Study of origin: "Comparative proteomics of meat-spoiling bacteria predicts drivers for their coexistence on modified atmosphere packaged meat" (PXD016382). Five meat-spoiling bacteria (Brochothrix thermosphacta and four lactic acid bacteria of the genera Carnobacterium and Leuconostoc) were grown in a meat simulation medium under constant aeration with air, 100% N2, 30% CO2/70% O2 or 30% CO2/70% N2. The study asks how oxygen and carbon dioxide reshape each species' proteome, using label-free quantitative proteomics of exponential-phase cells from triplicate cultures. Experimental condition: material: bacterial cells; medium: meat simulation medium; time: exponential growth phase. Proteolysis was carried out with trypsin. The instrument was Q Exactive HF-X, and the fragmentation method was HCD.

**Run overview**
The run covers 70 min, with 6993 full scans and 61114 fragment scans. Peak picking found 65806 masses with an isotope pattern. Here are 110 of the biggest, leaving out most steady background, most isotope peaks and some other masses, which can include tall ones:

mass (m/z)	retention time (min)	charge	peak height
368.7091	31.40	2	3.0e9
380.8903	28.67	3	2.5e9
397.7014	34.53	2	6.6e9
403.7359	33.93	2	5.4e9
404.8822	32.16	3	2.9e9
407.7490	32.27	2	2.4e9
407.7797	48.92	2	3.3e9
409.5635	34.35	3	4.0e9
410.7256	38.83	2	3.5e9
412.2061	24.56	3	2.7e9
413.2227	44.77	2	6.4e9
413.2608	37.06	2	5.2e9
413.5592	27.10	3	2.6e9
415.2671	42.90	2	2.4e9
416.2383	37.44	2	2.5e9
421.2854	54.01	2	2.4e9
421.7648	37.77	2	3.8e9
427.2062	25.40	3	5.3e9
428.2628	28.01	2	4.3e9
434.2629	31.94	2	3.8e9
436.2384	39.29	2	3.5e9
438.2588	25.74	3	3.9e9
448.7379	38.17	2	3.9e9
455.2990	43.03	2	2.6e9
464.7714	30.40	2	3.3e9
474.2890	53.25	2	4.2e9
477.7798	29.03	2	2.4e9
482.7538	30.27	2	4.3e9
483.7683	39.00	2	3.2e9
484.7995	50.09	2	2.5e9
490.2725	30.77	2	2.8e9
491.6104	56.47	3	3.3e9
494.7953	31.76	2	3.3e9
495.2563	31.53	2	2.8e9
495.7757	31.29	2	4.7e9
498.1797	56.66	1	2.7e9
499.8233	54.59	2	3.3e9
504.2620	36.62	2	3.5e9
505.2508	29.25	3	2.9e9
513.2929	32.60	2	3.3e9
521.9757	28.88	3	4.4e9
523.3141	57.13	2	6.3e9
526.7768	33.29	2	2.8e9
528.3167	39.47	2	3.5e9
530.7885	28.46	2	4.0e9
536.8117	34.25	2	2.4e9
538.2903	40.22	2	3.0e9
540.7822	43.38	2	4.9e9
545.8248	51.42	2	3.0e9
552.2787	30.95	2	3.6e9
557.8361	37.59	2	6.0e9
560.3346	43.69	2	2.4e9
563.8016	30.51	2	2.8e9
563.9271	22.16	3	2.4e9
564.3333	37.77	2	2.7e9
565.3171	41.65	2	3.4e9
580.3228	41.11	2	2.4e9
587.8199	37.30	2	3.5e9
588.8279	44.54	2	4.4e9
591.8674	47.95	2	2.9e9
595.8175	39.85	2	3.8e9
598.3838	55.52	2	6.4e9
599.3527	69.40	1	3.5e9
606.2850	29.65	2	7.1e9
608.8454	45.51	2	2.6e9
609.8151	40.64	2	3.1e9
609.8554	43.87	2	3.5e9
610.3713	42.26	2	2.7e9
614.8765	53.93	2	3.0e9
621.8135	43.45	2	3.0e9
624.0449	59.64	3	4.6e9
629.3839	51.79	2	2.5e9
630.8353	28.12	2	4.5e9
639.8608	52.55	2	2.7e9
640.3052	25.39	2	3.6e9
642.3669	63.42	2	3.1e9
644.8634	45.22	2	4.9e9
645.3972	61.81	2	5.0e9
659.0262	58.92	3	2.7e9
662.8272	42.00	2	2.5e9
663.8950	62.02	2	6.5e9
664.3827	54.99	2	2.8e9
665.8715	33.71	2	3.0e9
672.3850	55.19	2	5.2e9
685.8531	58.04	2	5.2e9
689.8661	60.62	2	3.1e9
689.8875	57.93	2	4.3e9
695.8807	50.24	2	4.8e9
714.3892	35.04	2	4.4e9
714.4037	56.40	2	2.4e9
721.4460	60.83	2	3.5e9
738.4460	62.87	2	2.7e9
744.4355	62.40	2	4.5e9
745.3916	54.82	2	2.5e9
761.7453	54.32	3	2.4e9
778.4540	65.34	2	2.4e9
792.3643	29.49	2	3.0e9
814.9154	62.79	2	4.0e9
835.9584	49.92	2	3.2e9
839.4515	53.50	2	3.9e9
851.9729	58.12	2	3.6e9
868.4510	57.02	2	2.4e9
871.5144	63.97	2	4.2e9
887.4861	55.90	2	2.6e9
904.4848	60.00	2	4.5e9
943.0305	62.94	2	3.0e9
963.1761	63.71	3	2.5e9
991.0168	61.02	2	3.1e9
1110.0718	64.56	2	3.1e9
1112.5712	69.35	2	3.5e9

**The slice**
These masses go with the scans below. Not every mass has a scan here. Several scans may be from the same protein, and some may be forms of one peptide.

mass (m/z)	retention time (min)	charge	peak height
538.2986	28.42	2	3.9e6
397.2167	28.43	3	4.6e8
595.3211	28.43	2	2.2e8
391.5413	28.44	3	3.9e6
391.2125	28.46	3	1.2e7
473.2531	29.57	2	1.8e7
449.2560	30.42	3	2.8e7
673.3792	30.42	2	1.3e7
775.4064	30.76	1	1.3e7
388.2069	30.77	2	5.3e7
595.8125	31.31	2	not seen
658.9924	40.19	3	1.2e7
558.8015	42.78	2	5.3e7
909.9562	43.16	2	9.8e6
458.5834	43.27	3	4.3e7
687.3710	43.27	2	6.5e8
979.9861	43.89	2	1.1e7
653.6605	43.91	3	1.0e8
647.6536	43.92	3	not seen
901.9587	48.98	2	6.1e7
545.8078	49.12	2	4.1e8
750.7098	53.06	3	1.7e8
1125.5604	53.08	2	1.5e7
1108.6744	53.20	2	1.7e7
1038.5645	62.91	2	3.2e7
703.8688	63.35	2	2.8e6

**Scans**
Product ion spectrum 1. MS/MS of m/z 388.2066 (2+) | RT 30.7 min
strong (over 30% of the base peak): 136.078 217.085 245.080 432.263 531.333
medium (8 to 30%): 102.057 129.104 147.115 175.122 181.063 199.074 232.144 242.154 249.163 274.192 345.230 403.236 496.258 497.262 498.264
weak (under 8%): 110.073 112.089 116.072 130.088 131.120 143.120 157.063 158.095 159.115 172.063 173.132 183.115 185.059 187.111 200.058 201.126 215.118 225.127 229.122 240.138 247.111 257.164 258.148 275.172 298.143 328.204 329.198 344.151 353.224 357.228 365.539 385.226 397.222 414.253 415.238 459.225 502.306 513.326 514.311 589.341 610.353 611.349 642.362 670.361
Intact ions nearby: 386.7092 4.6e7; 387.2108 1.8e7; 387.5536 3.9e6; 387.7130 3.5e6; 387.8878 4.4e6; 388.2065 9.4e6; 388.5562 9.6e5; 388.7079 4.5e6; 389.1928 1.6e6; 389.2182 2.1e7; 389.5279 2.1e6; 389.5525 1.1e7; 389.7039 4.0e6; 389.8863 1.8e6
Proposed peptide: DEVSLGR
Probability correct: 0.99
Also possible: none in contention
Fragment matches: imm(E) (102.057), imm(R-NH3) (112.089), y1-NH3 (158.095), int. VS-CO (159.115), int. SL-CO (173.132), y1 (175.122), int. SL-H2O (183.115), int. VS (187.111), int. SL (201.126), y2-NH3 (215.118), a2 (217.085), int. EV (229.122), y2 (232.144), int. SLG-H2O (240.138), b2 (245.080), y5-H2O++ (257.164), int. SLG (258.148), y3-NH3 (328.204), b3 (344.151), y3 (345.230), y4-H2O (414.253), y4-NH3 (415.238), y4 (432.263), y5-H2O (513.326), y5-NH3 (514.311), y5 (531.333), y6-H2O (642.362)
Another precursor seems to contribute: SNKEISVEVR (3+), giving y2 (274.192), y3 (403.236), b4 (459.225), y4 (502.306), y5 (589.341)

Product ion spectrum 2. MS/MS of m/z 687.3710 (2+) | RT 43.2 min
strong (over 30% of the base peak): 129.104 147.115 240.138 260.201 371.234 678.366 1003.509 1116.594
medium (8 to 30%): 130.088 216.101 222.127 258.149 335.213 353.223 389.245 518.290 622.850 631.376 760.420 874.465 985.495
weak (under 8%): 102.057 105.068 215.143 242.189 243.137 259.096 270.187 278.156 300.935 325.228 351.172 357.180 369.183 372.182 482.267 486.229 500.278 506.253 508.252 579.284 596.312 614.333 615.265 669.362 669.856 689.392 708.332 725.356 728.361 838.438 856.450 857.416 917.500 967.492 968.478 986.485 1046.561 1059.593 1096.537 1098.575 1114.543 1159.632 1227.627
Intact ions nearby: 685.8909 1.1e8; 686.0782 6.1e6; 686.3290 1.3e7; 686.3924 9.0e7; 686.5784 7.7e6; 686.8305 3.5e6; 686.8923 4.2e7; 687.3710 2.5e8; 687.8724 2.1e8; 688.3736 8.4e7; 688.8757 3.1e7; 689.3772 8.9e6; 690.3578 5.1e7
Proposed peptide: EKLENELEELK
Probability correct: 0.99
Also possible: none in contention
Fragment matches: a1 (102.057), y1-H2O (129.104), y1-NH3 (130.088), y1 (147.115), int. LE-CO (215.143), b2-H2O (240.138), y2-H2O (242.189), int. LE (243.137), b2 (258.149), int. EE (259.096), y2 (260.201), b3-H2O (353.223), int. LEN (357.180), b3 (371.234), int. ELE (372.182), y3 (389.245), b4-H2O (482.267), int. LENE (486.229), b4 (500.278), y4 (518.290), b5-H2O (596.312), y10++ (622.850), y5 (631.376), parent-H2O++ (678.366), b6-H2O (725.356), y6 (760.420), b7-H2O (838.438), b7 (856.450), y7 (874.465), b8-H2O (967.492), b8-NH3 (968.478), b8 (985.495), y8-NH3 (986.485), y8 (1003.509), b9-H2O (1096.537), y9-H2O (1098.575), b9 (1114.543), y9 (1116.594), b10 (1227.627)

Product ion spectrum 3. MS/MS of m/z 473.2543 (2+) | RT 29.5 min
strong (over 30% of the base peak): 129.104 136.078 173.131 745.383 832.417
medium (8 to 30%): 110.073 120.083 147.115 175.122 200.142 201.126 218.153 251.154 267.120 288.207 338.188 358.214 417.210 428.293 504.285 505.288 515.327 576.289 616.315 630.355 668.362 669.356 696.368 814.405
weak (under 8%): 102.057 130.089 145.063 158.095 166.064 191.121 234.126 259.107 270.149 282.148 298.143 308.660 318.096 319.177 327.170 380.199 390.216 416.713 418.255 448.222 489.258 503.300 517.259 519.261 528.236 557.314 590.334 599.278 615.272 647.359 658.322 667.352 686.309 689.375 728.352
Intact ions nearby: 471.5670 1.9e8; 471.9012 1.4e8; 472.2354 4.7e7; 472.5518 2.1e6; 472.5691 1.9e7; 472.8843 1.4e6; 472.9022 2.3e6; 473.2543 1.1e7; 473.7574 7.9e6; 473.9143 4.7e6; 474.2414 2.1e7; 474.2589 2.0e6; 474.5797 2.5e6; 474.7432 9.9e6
Proposed peptide: ISN(deam)DSPIAK
Probability correct: 0.99
Also possible: none in contention
Fragment matches: y1-H2O (129.104), y1-NH3 (130.089), y1 (147.115), a2 (173.131), y2-H2O (200.142), b2 (201.126), y2 (218.153), b3-H2O (298.143), int. SN(deam)D (318.096), y8++ (416.713), y4 (428.293), y5 (515.327), b6 (615.272), y6 (630.355), b7 (728.352), y7 (745.383), y8-H2O (814.405), y8 (832.417)

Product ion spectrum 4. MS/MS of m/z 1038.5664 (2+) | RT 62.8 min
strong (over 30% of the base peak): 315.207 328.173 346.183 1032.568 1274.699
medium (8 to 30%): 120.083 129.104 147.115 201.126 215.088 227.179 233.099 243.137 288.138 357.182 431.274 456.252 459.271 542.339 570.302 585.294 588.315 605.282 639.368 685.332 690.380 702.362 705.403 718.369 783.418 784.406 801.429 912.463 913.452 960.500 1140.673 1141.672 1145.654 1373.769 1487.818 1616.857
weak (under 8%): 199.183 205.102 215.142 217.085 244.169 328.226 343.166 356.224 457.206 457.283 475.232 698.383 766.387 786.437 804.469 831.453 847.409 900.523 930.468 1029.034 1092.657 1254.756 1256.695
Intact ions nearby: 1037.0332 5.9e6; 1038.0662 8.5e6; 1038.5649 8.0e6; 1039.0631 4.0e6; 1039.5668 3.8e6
Proposed peptide: none found

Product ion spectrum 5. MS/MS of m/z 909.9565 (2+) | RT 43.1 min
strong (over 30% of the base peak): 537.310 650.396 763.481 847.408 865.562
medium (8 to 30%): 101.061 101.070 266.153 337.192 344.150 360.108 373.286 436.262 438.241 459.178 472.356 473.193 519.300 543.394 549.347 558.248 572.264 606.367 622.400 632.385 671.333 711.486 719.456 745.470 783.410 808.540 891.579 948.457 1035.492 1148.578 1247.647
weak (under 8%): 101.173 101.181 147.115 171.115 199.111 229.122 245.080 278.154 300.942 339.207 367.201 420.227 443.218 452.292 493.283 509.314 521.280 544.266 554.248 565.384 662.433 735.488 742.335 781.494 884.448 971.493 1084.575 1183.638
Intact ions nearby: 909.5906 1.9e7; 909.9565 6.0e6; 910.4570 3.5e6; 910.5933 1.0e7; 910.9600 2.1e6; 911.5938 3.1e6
Proposed peptide: IDDEVVISTPGGDM(ox)QVK
Probability correct: 0.99
Also possible: none in contention
Fragment matches: y1 (147.115), b2 (229.122), b3 (344.150), b4 (473.193), y4 (521.280), a5 (544.266), b5-H2O (554.248), b5 (572.264), b6 (671.333), y8-CH4SO (783.410), y8 (847.408), y9 (948.457), y10-CH4SO (971.493), y10 (1035.492), y11-CH4SO (1084.575), y11 (1148.578), y12 (1247.647)

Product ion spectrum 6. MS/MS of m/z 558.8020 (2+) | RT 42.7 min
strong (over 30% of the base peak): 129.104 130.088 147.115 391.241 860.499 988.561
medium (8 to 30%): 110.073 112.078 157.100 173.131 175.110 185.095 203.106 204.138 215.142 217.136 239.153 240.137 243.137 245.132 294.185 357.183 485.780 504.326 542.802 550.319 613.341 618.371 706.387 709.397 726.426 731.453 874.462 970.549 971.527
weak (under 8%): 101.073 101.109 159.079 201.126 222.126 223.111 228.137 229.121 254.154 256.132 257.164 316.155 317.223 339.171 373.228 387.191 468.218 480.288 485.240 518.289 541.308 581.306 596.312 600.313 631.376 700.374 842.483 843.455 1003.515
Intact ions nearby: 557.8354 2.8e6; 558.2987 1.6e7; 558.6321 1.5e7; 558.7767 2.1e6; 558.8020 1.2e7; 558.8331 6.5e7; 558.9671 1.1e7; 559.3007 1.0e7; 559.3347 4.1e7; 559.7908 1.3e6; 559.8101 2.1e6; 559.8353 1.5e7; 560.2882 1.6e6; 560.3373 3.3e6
Compared with scan 2, this peptide measures about 257.14 Da lighter. The peaks in common include that scan's y1, y4, y5, y7 and y8. Shifted by that mass: that scan's b4 to 243.137 (b2 here).
Proposed peptide: LENELEELK
Probability correct: 0.99
Also possible: none in contention
Fragment matches: imm(K) (101.109), y1-H2O (129.104), y1-NH3 (130.088), y1 (147.115), a2 (215.142), b2 (243.137), b3-H2O (339.171), b3 (357.183), b4-H2O (468.218), y4 (518.289), b5-H2O (581.306), y5 (631.376), y7 (874.462), y8 (1003.515)
Another precursor seems to contribute: KQEINLPFK (2+), giving b2 (257.164), y2 (294.185), y3 (391.241), y4 (504.326), b5 (613.341), y5 (618.371), b6 (726.426), y6 (731.453), y7 (860.499), b8 (970.549), y8 (988.561)

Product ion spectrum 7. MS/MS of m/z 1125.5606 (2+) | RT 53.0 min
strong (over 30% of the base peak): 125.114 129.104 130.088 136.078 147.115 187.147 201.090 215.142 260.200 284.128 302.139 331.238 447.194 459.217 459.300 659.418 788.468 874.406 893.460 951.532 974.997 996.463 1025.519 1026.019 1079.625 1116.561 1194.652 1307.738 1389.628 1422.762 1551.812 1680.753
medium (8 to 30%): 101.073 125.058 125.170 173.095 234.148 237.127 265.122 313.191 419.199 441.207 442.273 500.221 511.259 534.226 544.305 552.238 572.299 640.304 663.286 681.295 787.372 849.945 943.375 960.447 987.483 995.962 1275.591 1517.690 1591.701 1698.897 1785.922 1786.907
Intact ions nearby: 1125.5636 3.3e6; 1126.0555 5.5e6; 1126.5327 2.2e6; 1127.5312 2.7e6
Proposed peptide: AETYSFEDLDKYESLQAIK
Probability correct: 0.99
Also possible: none in contention
Fragment matches: imm(Q) (101.073), y1-H2O (129.104), y1-NH3 (130.088), imm(Y) (136.078), y1 (147.115), a2 (173.095), b2 (201.090), int. TY-CO (237.127), y2 (260.200), int. TY (265.122), b3-H2O (284.128), b3 (302.139), int. LQA (313.191), y3 (331.238), y4-NH3 (442.273), b4-H2O (447.194), y4 (459.300), b5-H2O (534.226), b5 (552.238), y6 (659.418), b6-H2O (681.295), y7 (788.468), y14++ (849.945), y15++ (893.460), b8 (943.375), y8 (951.532), b16++ (960.447), y16++ (974.997), b17++ (995.962), b17++ M+1 (996.463), y17++ (1025.519), y17++ M+1 (1026.019), y9 (1079.625), parent-H2O++ (1116.561), y10 (1194.652), y11 (1307.738), y12 (1422.762), y13 (1551.812), b13 (1591.701), y14 (1698.897), y15 (1785.922)
Another precursor seems to contribute: TLEDIYQNC(cam)QLSFENYSK (2+), giving b2 (215.142), y2 (234.148), b4 (459.217), y4 (511.259), b5 (572.299), y5 (640.304), y6 (787.372), y7 (874.406), y10 (1275.591), y11 (1389.628), y12 (1517.690), y13 (1680.753)

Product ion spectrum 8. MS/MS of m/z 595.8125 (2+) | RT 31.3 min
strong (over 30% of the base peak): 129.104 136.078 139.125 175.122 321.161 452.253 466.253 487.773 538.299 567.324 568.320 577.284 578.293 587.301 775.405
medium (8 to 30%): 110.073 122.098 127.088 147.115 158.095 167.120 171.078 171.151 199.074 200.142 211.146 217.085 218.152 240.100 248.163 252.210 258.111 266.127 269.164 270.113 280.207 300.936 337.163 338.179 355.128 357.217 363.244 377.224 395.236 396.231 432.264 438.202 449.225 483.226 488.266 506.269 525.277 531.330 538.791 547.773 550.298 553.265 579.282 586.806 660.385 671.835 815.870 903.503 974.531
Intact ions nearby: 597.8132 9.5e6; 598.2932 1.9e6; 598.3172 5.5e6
Compared with scan 1, the neutral mass is about 415.21 Da heavier. The peaks in common include scan 1's y1, y4 and y5.
Proposed peptide: N(deam)TAKDEVSLGR
Probability correct: 0.98
Also possible: none in contention
Fragment matches: y1-NH3 (158.095), y1 (175.122), b2-H2O (199.074), b2 (217.085), b5++ (266.127), b3-H2O (270.113), int. VSLG (357.217), y4 (432.264), y8++ (452.253), y9++ (487.773), y5 (531.330), y10++ (538.299), parent-H2O++ (586.806), parent-NH3++ (587.301), y7 (775.405), y8 (903.503), y9 (974.531)

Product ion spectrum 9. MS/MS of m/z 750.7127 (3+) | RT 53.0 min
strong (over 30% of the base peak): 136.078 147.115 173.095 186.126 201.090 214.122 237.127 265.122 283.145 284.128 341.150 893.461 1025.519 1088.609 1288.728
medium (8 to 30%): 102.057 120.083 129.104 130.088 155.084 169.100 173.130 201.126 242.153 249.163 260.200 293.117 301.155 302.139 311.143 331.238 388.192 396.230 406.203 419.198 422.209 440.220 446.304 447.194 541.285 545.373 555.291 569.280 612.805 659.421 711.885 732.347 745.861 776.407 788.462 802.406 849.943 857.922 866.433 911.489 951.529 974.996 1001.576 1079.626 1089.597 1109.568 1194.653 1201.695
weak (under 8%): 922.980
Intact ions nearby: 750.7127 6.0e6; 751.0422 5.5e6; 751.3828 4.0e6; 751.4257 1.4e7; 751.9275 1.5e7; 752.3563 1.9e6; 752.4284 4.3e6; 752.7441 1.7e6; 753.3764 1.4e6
Same neutral mass as scan 7, at another charge and at about the same time. Recurring here: that scan's y7, y8, y9, y10, y14++, y15++, y16++ and y17++.
Proposed peptide: AETYSFEDLDKYESLQAIK
Probability correct: 0.99
Also possible: none in contention
Fragment matches: imm(E) (102.057), imm(F) (120.083), y1-H2O (129.104), y1-NH3 (130.088), imm(Y) (136.078), y1 (147.115), a2 (173.095), int. SL-CO (173.130), b2 (201.090), int. SL (201.126), int. TY-CO (237.127), int. LQ (242.153), y2 (260.200), int. TY (265.122), b3-H2O (284.128), int. YE (293.117), b3 (302.139), y3 (331.238), b4-H2O (447.194), y6 (659.421), y12++ (711.885), y13++ (776.407), y7 (788.462), y14++ (849.943), y15++ (893.461), y8 (951.529), y16++ (974.996), y17++ (1025.519), y9 (1079.626), y10 (1194.653)
Another precursor seems to contribute: NVSLSNDNIVSLVK (2+), giving b2 (214.122), b3 (301.155), y4 (446.304), y5 (545.373), y9 (1001.576), y10 (1088.609), y11 (1201.695), y12 (1288.728)

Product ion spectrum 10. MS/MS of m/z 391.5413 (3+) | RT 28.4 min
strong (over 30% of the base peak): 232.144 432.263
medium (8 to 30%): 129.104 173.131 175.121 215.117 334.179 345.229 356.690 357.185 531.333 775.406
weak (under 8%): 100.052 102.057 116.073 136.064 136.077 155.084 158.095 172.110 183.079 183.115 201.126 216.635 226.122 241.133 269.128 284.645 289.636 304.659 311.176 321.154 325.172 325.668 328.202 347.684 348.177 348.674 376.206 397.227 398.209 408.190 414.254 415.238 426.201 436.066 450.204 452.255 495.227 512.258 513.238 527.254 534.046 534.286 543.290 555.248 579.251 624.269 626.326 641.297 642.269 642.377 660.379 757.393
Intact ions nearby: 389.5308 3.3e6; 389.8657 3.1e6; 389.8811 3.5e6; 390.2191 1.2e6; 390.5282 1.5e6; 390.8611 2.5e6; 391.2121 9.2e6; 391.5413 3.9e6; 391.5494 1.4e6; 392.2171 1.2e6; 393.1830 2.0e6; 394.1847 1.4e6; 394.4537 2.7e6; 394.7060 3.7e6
Compared with scan 8, this peptide measures about 18.01 Da lighter. Recurring here: scan 8's y1, y4, y5, y7 and y8++.
Proposed peptide: N(-nh3)TAKDEVSLGR
Probability correct: 0.65
Also possible: none in contention
Fragment matches: imm(E) (102.057), y1-NH3 (158.095), int. SL-CO (173.131), y1 (175.121), int. SL-H2O (183.115), int. SL (201.126), y2-NH3 (215.117), y4++ (216.635), y2 (232.144), y3-NH3 (328.202), y3 (345.229), b4 (398.209), y4-H2O (414.254), y4-NH3 (415.238), y4 (432.263), y8++ (452.255), b5-H2O (495.227), b5 (513.238), y5 (531.333), b6-H2O (624.269), y6 (660.379), y7-H2O (757.393), y7 (775.406)

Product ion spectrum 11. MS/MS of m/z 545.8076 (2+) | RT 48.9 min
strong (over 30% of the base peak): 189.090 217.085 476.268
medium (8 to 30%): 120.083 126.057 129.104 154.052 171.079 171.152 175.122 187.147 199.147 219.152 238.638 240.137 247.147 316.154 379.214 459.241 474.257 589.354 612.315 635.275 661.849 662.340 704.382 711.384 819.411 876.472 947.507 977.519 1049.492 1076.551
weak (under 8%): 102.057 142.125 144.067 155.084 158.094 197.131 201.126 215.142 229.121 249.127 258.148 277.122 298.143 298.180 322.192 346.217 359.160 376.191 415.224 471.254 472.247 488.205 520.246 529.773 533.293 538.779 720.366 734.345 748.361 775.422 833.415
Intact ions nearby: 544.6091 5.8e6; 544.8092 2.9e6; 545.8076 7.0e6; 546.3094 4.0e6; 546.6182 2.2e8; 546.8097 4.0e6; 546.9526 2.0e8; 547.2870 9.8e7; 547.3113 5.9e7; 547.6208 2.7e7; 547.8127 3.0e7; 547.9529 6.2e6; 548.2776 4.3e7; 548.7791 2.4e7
Proposed peptide: ITTLENMIR
Probability correct: 0.90
Also possible: none in contention
Fragment matches: imm(E) (102.057), y1-NH3 (158.094), y1 (175.122), a2 (187.147), b2-H2O (197.131), b2 (215.142), b3-H2O (298.180), y6-H2O++ (379.214), y4 (533.293), y5 (662.340), y6 (775.422), y7 (876.472), y8 (977.519)

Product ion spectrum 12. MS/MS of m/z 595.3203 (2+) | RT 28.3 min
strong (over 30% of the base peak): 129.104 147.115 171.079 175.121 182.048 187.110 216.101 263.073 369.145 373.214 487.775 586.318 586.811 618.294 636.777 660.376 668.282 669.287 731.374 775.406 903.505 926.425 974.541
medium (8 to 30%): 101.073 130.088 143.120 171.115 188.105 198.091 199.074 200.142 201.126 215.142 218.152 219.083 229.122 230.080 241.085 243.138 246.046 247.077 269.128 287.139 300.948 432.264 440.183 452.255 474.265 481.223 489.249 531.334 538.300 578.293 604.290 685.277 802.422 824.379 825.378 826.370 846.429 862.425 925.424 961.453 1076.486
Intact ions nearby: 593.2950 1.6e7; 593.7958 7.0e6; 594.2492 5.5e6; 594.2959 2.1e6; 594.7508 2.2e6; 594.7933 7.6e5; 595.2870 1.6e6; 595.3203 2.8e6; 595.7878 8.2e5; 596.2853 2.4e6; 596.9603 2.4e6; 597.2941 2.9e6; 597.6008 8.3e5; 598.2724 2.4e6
Relative to scan 8, the neutral mass is about 0.98 Da lighter. Shared peaks include scan 8's y4, y5, y7, y8, y8++, y9, y9++ and y10++. Moved by the same mass: scan 8's b2 to 216.101.
Proposed peptide: NTAKDEVSLGR
Probability correct: 0.99
Also possible: none in contention
Fragment matches: y1 (175.121), a2 (188.105), b2-H2O (198.091), b2-NH3 (199.074), b2 (216.101), b3-H2O (269.128), b3 (287.139), y4 (432.264), y8++ (452.255), y9++ (487.775), y5 (531.334), y10++ (538.300), parent-H2O++ (586.318), parent-NH3++ (586.811), y6 (660.376), y7 (775.406), y8 (903.505), y9 (974.541)

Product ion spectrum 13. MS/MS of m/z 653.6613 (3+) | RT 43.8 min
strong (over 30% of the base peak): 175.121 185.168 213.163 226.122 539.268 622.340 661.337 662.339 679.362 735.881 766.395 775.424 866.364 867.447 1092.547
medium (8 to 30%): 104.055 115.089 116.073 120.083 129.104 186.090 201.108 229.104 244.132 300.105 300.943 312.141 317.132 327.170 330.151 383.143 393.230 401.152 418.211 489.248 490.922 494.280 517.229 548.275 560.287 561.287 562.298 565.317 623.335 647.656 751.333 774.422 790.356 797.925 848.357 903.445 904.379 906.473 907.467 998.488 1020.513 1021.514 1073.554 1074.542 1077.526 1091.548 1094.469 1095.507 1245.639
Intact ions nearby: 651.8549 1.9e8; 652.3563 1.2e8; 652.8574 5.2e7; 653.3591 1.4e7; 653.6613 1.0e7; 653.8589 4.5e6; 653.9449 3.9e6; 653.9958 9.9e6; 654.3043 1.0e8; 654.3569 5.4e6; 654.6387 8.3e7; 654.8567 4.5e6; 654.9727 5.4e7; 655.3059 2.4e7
Proposed peptide: QGMTAPQTAGIIHSDFER
Probability correct: 0.99
Also possible: none in contention
Fragment matches: imm(M) (104.055), imm(F) (120.083), y1 (175.121), b2 (186.090), y3++ (226.122), b3-NH3 (300.105), b3 (317.132), b4-NH3 (401.152), parent-H2O+++ (647.656), y13++ (735.881), y6 (790.356), y7 (903.445), y9 (1073.554), y11 (1245.639)
Another precursor seems to contribute: DKTGDFSDPMTSGGATFAR (3+), giving b2 (244.132), y3 (393.230), y4 (494.280), b5 (517.229), y5 (565.317), y6 (622.340), y7 (679.362), b7 (751.333), y8 (766.395), b8 (866.364), y9 (867.447), y10 (998.488), b10 (1094.469)

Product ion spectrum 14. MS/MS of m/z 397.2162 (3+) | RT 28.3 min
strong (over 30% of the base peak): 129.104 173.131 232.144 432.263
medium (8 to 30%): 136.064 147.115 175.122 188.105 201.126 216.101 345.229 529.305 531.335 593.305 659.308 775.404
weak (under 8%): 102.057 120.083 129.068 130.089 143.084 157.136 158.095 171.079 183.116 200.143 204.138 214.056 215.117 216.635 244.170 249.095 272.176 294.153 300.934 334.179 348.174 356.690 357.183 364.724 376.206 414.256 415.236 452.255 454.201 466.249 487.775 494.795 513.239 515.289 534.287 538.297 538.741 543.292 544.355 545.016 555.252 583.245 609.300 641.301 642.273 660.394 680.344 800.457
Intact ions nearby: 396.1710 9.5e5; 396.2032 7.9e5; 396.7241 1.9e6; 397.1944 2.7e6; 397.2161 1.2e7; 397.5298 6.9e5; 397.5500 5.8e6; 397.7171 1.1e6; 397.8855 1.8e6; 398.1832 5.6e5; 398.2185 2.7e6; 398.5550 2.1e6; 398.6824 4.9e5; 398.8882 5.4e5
Same neutral mass as scan 12, at another charge and at about the same time. The peaks in common include scan 12's b2, y1, y4, y5, y7, y8++, y9++ and y10++.
Proposed peptide: NTAKDEVSLGR
Probability correct: 0.99
Also possible: none in contention
Fragment matches: imm(E) (102.057), y1-NH3 (158.095), int. SL-CO (173.131), y1 (175.122), int. SL-H2O (183.116), a2 (188.105), int. AK (200.143), int. SL (201.126), y2-NH3 (215.117), b2 (216.101), y4++ (216.635), y2 (232.144), y3 (345.229), y4-H2O (414.256), b4 (415.236), y4 (432.263), y8++ (452.255), y9++ (487.775), b5-NH3 (513.239), y5 (531.335), y10++ (538.297), b6-H2O (641.301), b6 (659.308), y7 (775.404)

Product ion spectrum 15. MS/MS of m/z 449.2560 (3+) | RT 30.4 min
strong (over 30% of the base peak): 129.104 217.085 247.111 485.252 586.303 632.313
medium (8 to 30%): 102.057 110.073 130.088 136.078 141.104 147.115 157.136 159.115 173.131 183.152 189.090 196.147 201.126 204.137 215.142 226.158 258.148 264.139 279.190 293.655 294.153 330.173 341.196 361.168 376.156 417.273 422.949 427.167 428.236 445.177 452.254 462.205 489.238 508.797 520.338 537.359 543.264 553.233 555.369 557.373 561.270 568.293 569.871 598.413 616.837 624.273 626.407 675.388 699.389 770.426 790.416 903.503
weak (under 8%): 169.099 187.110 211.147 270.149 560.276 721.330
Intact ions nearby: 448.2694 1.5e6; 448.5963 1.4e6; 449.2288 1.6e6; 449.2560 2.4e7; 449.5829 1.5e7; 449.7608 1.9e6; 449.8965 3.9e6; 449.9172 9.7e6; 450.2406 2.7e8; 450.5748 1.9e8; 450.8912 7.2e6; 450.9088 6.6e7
Proposed peptide: LSEIIDNKNTAK
Probability correct: 0.90
Also possible: none in contention
Fragment matches: imm(E) (102.057), y1-H2O (129.104), y1-NH3 (130.088), y1 (147.115), a2 (173.131), b2 (201.126), b3 (330.173), y8++ (452.254), y9++ (508.797), y11++ (616.837), y6 (675.388), y7 (790.416), y8 (903.503)
Another precursor seems to contribute: RVVISAPASGDM(ox)K (3+), giving y2 (294.153), y5 (553.233), b5 (555.369), y6 (624.273), b6 (626.407), y7 (721.330)

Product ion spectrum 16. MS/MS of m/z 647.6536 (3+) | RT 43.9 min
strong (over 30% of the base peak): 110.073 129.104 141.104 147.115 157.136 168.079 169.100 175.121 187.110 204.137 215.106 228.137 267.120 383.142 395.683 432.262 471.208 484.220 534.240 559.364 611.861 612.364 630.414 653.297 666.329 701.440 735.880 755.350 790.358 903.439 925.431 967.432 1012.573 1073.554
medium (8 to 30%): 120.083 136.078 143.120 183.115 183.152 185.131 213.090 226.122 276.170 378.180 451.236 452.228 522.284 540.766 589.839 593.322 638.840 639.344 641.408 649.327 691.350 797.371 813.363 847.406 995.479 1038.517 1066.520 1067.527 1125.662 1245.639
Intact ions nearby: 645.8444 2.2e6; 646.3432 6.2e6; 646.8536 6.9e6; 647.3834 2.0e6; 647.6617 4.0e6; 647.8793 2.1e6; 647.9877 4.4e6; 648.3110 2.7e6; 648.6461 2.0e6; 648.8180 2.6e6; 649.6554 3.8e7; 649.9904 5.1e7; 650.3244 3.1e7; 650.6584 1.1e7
Relative to scan 13, this peptide measures about 18.02 Da lighter. Recurring here: scan 13's y1, y3++, y6, y7, y9, y11 and y13++.
Proposed peptide: QGMT(-h2o)APQTAGIIHSDFER
Probability correct: 0.85
Also possible: none in contention
Fragment matches: imm(H) (110.073), imm(F) (120.083), b2-H2O (168.079), y1 (175.121), y3++ (226.122), b4-NH3 (383.142), y6++ (395.683), y3 (451.236), y7++ (452.228), b5 (471.208), y5 (653.297), y13++ (735.880), y6 (790.358), b8 (797.371), y7 (903.439), b10 (925.431), b11 (1038.517), y9 (1073.554), y11 (1245.639)

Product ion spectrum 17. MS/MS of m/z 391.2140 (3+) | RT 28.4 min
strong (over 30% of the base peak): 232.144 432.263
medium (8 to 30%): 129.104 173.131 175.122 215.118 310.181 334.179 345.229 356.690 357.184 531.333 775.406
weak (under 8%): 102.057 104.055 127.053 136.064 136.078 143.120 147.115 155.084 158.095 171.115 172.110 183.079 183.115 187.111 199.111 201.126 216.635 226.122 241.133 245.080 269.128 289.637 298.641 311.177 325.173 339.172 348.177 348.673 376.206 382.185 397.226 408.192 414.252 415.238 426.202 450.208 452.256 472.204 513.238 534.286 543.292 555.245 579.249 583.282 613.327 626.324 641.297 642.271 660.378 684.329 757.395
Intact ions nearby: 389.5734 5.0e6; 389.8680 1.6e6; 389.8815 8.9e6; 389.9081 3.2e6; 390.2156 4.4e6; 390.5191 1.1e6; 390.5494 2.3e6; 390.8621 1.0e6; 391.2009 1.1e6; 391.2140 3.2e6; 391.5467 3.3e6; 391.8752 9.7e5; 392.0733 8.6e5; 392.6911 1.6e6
Compared with scan 12, this peptide measures about 18.01 Da lighter. Recurring here: scan 12's y1, y4, y5, y6, y7 and y8++. Moved by the same mass: that scan's b3 to 269.128.
Proposed peptide: NT(-h2o)AKDEVSLGR
Probability correct: 0.85
Also possible: none in contention
Fragment matches: imm(E) (102.057), int. LG-CO (143.120), int. T(-h2o)A (155.084), y1-NH3 (158.095), int. LG (171.115), int. SL-CO (173.131), y1 (175.122), int. SL-H2O (183.115), int. VS (187.111), int. SL (201.126), y2-NH3 (215.118), y4++ (216.635), y2 (232.144), a3 (241.133), int. DE (245.080), b3 (269.128), y3 (345.229), b4 (397.226), y4-H2O (414.252), y4-NH3 (415.238), y4 (432.263), y8++ (452.256), y5 (531.333), b6 (641.297), y6 (660.378), y7-H2O (757.395), y7 (775.406)

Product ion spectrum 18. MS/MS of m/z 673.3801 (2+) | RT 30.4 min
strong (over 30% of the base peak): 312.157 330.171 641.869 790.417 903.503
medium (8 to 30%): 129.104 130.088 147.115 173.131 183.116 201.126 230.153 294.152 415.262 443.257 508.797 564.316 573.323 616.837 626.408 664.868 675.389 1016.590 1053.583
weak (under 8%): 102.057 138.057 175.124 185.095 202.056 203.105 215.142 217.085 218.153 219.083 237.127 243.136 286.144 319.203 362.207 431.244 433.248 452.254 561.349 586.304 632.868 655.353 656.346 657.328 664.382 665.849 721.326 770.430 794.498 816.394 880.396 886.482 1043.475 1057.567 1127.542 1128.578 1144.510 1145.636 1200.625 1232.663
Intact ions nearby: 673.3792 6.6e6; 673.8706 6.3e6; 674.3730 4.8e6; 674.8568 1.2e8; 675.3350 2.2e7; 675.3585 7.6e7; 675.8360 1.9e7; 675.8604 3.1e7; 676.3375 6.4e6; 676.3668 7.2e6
The same neutral mass as scan 15, at another charge and at about the same time. The peaks in common include scan 15's b3, y1, y6, y7, y8, y8++, y9++ and y11++.
Proposed peptide: LSEIIDNKNTAK
Probability correct: 0.99
Also possible: none in contention
Fragment matches: imm(E) (102.057), y1-H2O (129.104), y1-NH3 (130.088), y1 (147.115), a2 (173.131), b2-H2O (183.116), b2 (201.126), int. EI-CO (215.142), int. SE (217.085), y2 (218.153), int. EI (243.136), b3-H2O (312.157), y3 (319.203), b3 (330.171), a4 (415.262), y4 (433.248), b4 (443.257), y8++ (452.254), y9++ (508.797), y5 (561.349), y10-H2O++ (564.316), y10++ (573.323), y11++ (616.837), parent-NH3++ (664.868), y6 (675.389), y7 (790.417), y8-NH3 (886.482), y8 (903.503), y9 (1016.590), y10 (1145.636), y11 (1232.663)
Another precursor seems to contribute: RVVISAPASGDM(ox)K (2+), giving y2 (294.152), b6 (626.408), y7 (721.326), b8 (794.498), b11 (1053.583), b12 (1200.625)

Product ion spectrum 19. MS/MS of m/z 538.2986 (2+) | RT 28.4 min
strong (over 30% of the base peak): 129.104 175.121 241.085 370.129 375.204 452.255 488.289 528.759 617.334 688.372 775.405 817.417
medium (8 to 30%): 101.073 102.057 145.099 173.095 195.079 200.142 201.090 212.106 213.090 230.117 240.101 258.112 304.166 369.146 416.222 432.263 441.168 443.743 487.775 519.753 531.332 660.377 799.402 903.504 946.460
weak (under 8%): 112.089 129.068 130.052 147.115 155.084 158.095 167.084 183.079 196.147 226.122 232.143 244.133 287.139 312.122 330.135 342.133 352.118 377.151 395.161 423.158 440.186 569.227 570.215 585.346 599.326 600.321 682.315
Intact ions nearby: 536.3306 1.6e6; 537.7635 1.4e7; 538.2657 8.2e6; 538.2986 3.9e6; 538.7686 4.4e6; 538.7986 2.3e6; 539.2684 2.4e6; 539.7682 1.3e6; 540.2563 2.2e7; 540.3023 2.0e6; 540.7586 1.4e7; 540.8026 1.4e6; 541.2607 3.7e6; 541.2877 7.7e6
Against scan 12, this peptide measures about 114.04 Da lighter. Shared peaks include that scan's y1, y4, y5, y6, y7, y8, y8++ and y9++. Shifted by that mass: that scan's b3 to 173.095 (b2 here).
Proposed peptide: TAKDEVSLGR
Probability correct: 0.99
Also possible: none in contention
Fragment matches: imm(E) (102.057), imm(R-NH3) (112.089), a2 (145.099), b2-H2O (155.084), y1-NH3 (158.095), b2 (173.095), y1 (175.121), y2 (232.143), b4 (416.222), y4 (432.263), y8-NH3++ (443.743), y8++ (452.255), y9++ (487.775), y5 (531.332), y6 (660.377), y7 (775.405), y8 (903.504)

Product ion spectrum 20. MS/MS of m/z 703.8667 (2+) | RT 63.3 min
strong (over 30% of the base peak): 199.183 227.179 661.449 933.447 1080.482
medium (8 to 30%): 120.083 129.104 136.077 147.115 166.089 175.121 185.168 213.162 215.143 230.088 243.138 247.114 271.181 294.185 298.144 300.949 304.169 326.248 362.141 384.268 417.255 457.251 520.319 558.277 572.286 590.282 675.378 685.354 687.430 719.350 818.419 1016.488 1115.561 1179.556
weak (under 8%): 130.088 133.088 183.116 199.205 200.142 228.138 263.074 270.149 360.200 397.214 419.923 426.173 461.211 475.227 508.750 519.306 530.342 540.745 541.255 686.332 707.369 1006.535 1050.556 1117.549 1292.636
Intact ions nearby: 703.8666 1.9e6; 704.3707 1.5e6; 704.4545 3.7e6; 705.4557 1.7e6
Proposed peptide: no confident match

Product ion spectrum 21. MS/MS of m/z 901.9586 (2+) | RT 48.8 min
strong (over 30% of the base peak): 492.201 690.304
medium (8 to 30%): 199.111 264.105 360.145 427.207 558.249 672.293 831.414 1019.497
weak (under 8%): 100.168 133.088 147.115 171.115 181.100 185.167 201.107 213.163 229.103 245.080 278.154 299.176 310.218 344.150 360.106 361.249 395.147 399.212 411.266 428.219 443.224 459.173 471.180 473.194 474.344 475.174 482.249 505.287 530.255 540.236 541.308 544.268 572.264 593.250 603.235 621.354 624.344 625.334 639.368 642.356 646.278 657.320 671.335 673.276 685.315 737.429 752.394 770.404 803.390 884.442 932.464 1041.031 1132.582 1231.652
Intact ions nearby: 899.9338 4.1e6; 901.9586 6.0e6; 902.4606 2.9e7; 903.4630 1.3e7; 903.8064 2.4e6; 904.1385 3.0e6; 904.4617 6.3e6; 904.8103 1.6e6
Compared with scan 5, the neutral mass is about 16.00 Da lighter. Shared peaks include that scan's b3, b4, b5, b6 and y1. Moved by the same mass: that scan's y4 to 505.287, y8 to 831.414, y9 to 932.464, y10 to 1019.497, y11 to 1132.582.
Proposed peptide: IDDEVVISTPGGDMQVK
Probability correct: 0.90
Also possible: none in contention
Fragment matches: y1 (147.115), b3 (344.150), b4 (473.194), y4 (505.287), a5 (544.268), b5 (572.264), b6 (671.335), y8 (831.414), y9 (932.464), y10 (1019.497), y11 (1132.582), y12 (1231.652)

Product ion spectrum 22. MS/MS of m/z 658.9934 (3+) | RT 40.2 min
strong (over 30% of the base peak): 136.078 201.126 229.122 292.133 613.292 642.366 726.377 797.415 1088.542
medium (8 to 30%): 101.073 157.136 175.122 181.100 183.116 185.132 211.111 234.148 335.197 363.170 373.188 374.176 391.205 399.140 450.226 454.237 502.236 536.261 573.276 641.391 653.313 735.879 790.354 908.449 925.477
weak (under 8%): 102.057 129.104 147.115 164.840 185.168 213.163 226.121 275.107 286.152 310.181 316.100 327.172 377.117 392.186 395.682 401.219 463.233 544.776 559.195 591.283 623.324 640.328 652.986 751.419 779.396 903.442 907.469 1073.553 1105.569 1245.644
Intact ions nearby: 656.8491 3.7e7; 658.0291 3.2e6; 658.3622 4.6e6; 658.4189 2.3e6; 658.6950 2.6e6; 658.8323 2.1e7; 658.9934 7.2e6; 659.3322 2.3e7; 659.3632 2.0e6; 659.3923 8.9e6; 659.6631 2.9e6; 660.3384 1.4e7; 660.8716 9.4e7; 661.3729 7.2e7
Against scan 13, this peptide measures about 16.00 Da heavier. The peaks in common include that scan's y1, y3++, y6, y7, y9, y11 and y13++.
Proposed peptide: QGM(ox)TAPQTAGIIHSDFER
Probability correct: 0.90
Also possible: none in contention
Fragment matches: a1 (101.073), imm(E) (102.057), y1 (175.122), y3++ (226.121), y2-H2O (286.152), b3-NH3 (316.100), y6++ (395.682), y11++ (623.324), parent-H2O+++ (652.986), parent-NH3+++ (653.313), y13++ (735.879), y6 (790.354), y7 (903.442), y9 (1073.553), y11 (1245.644)
Another precursor seems to contribute: EVYQALYDTSK (2+), giving y1 (147.115), b2 (229.122), y2 (234.148), y3 (335.197), b3 (392.186), y4 (450.226), b5 (591.283), y5 (613.292), y6 (726.377), y7 (797.415), y8 (925.477), y9 (1088.542)

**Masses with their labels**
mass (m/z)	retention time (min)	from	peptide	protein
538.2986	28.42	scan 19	TAKDEVSLGR	greA
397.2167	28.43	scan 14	NTAKDEVSLGR	greA
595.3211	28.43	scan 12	NTAKDEVSLGR	greA
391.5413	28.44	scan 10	N(-nh3)TAKDEVSLGR (uncertain)	greA, if the peptide is right
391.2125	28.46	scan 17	NT(-h2o)AKDEVSLGR	greA
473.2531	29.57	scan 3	ISN(deam)DSPIAK	greA
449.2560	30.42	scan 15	LSEIIDNKNTAK	greA
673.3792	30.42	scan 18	LSEIIDNKNTAK	greA
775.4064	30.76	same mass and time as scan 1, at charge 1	DEVSLGR	greA
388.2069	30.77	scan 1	DEVSLGR	greA
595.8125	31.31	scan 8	N(deam)TAKDEVSLGR	greA
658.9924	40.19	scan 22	QGM(ox)TAPQTAGIIHSDFER	ychF
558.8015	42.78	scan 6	LENELEELK	greA
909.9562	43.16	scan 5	IDDEVVISTPGGDM(ox)QVK	greA
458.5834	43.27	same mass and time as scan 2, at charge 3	EKLENELEELK	greA
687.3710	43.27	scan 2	EKLENELEELK	greA
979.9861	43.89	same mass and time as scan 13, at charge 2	QGMTAPQTAGIIHSDFER	ychF
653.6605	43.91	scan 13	QGMTAPQTAGIIHSDFER	ychF
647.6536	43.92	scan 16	QGMT(-h2o)APQTAGIIHSDFER	ychF
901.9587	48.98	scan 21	IDDEVVISTPGGDMQVK	greA
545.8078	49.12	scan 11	ITTLENMIR	greA
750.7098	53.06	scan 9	AETYSFEDLDKYESLQAIK	ychF
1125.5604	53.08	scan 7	AETYSFEDLDKYESLQAIK	ychF
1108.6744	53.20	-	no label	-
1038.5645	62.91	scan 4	no label	-
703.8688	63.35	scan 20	no label	-

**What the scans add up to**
- Scans 1, 2, 3, 5, 6, 8, 11, 12, 14, 15, 17, 18, 19 and 21: 9 peptides of Transcription elongation factor GreA (greA, A0A2R8A0Z4). These scans cover residues 14-24, 64-91, 121-129 and 136-152 of its 157 residues. Scan 10 may belong here too.
- Scans 7, 9, 13, 16 and 22: 2 peptides of Ribosome-binding ATPase YchF (ychF, A0A2R8A441). These scans cover residues 300-317 and 322-340 of its 366 residues.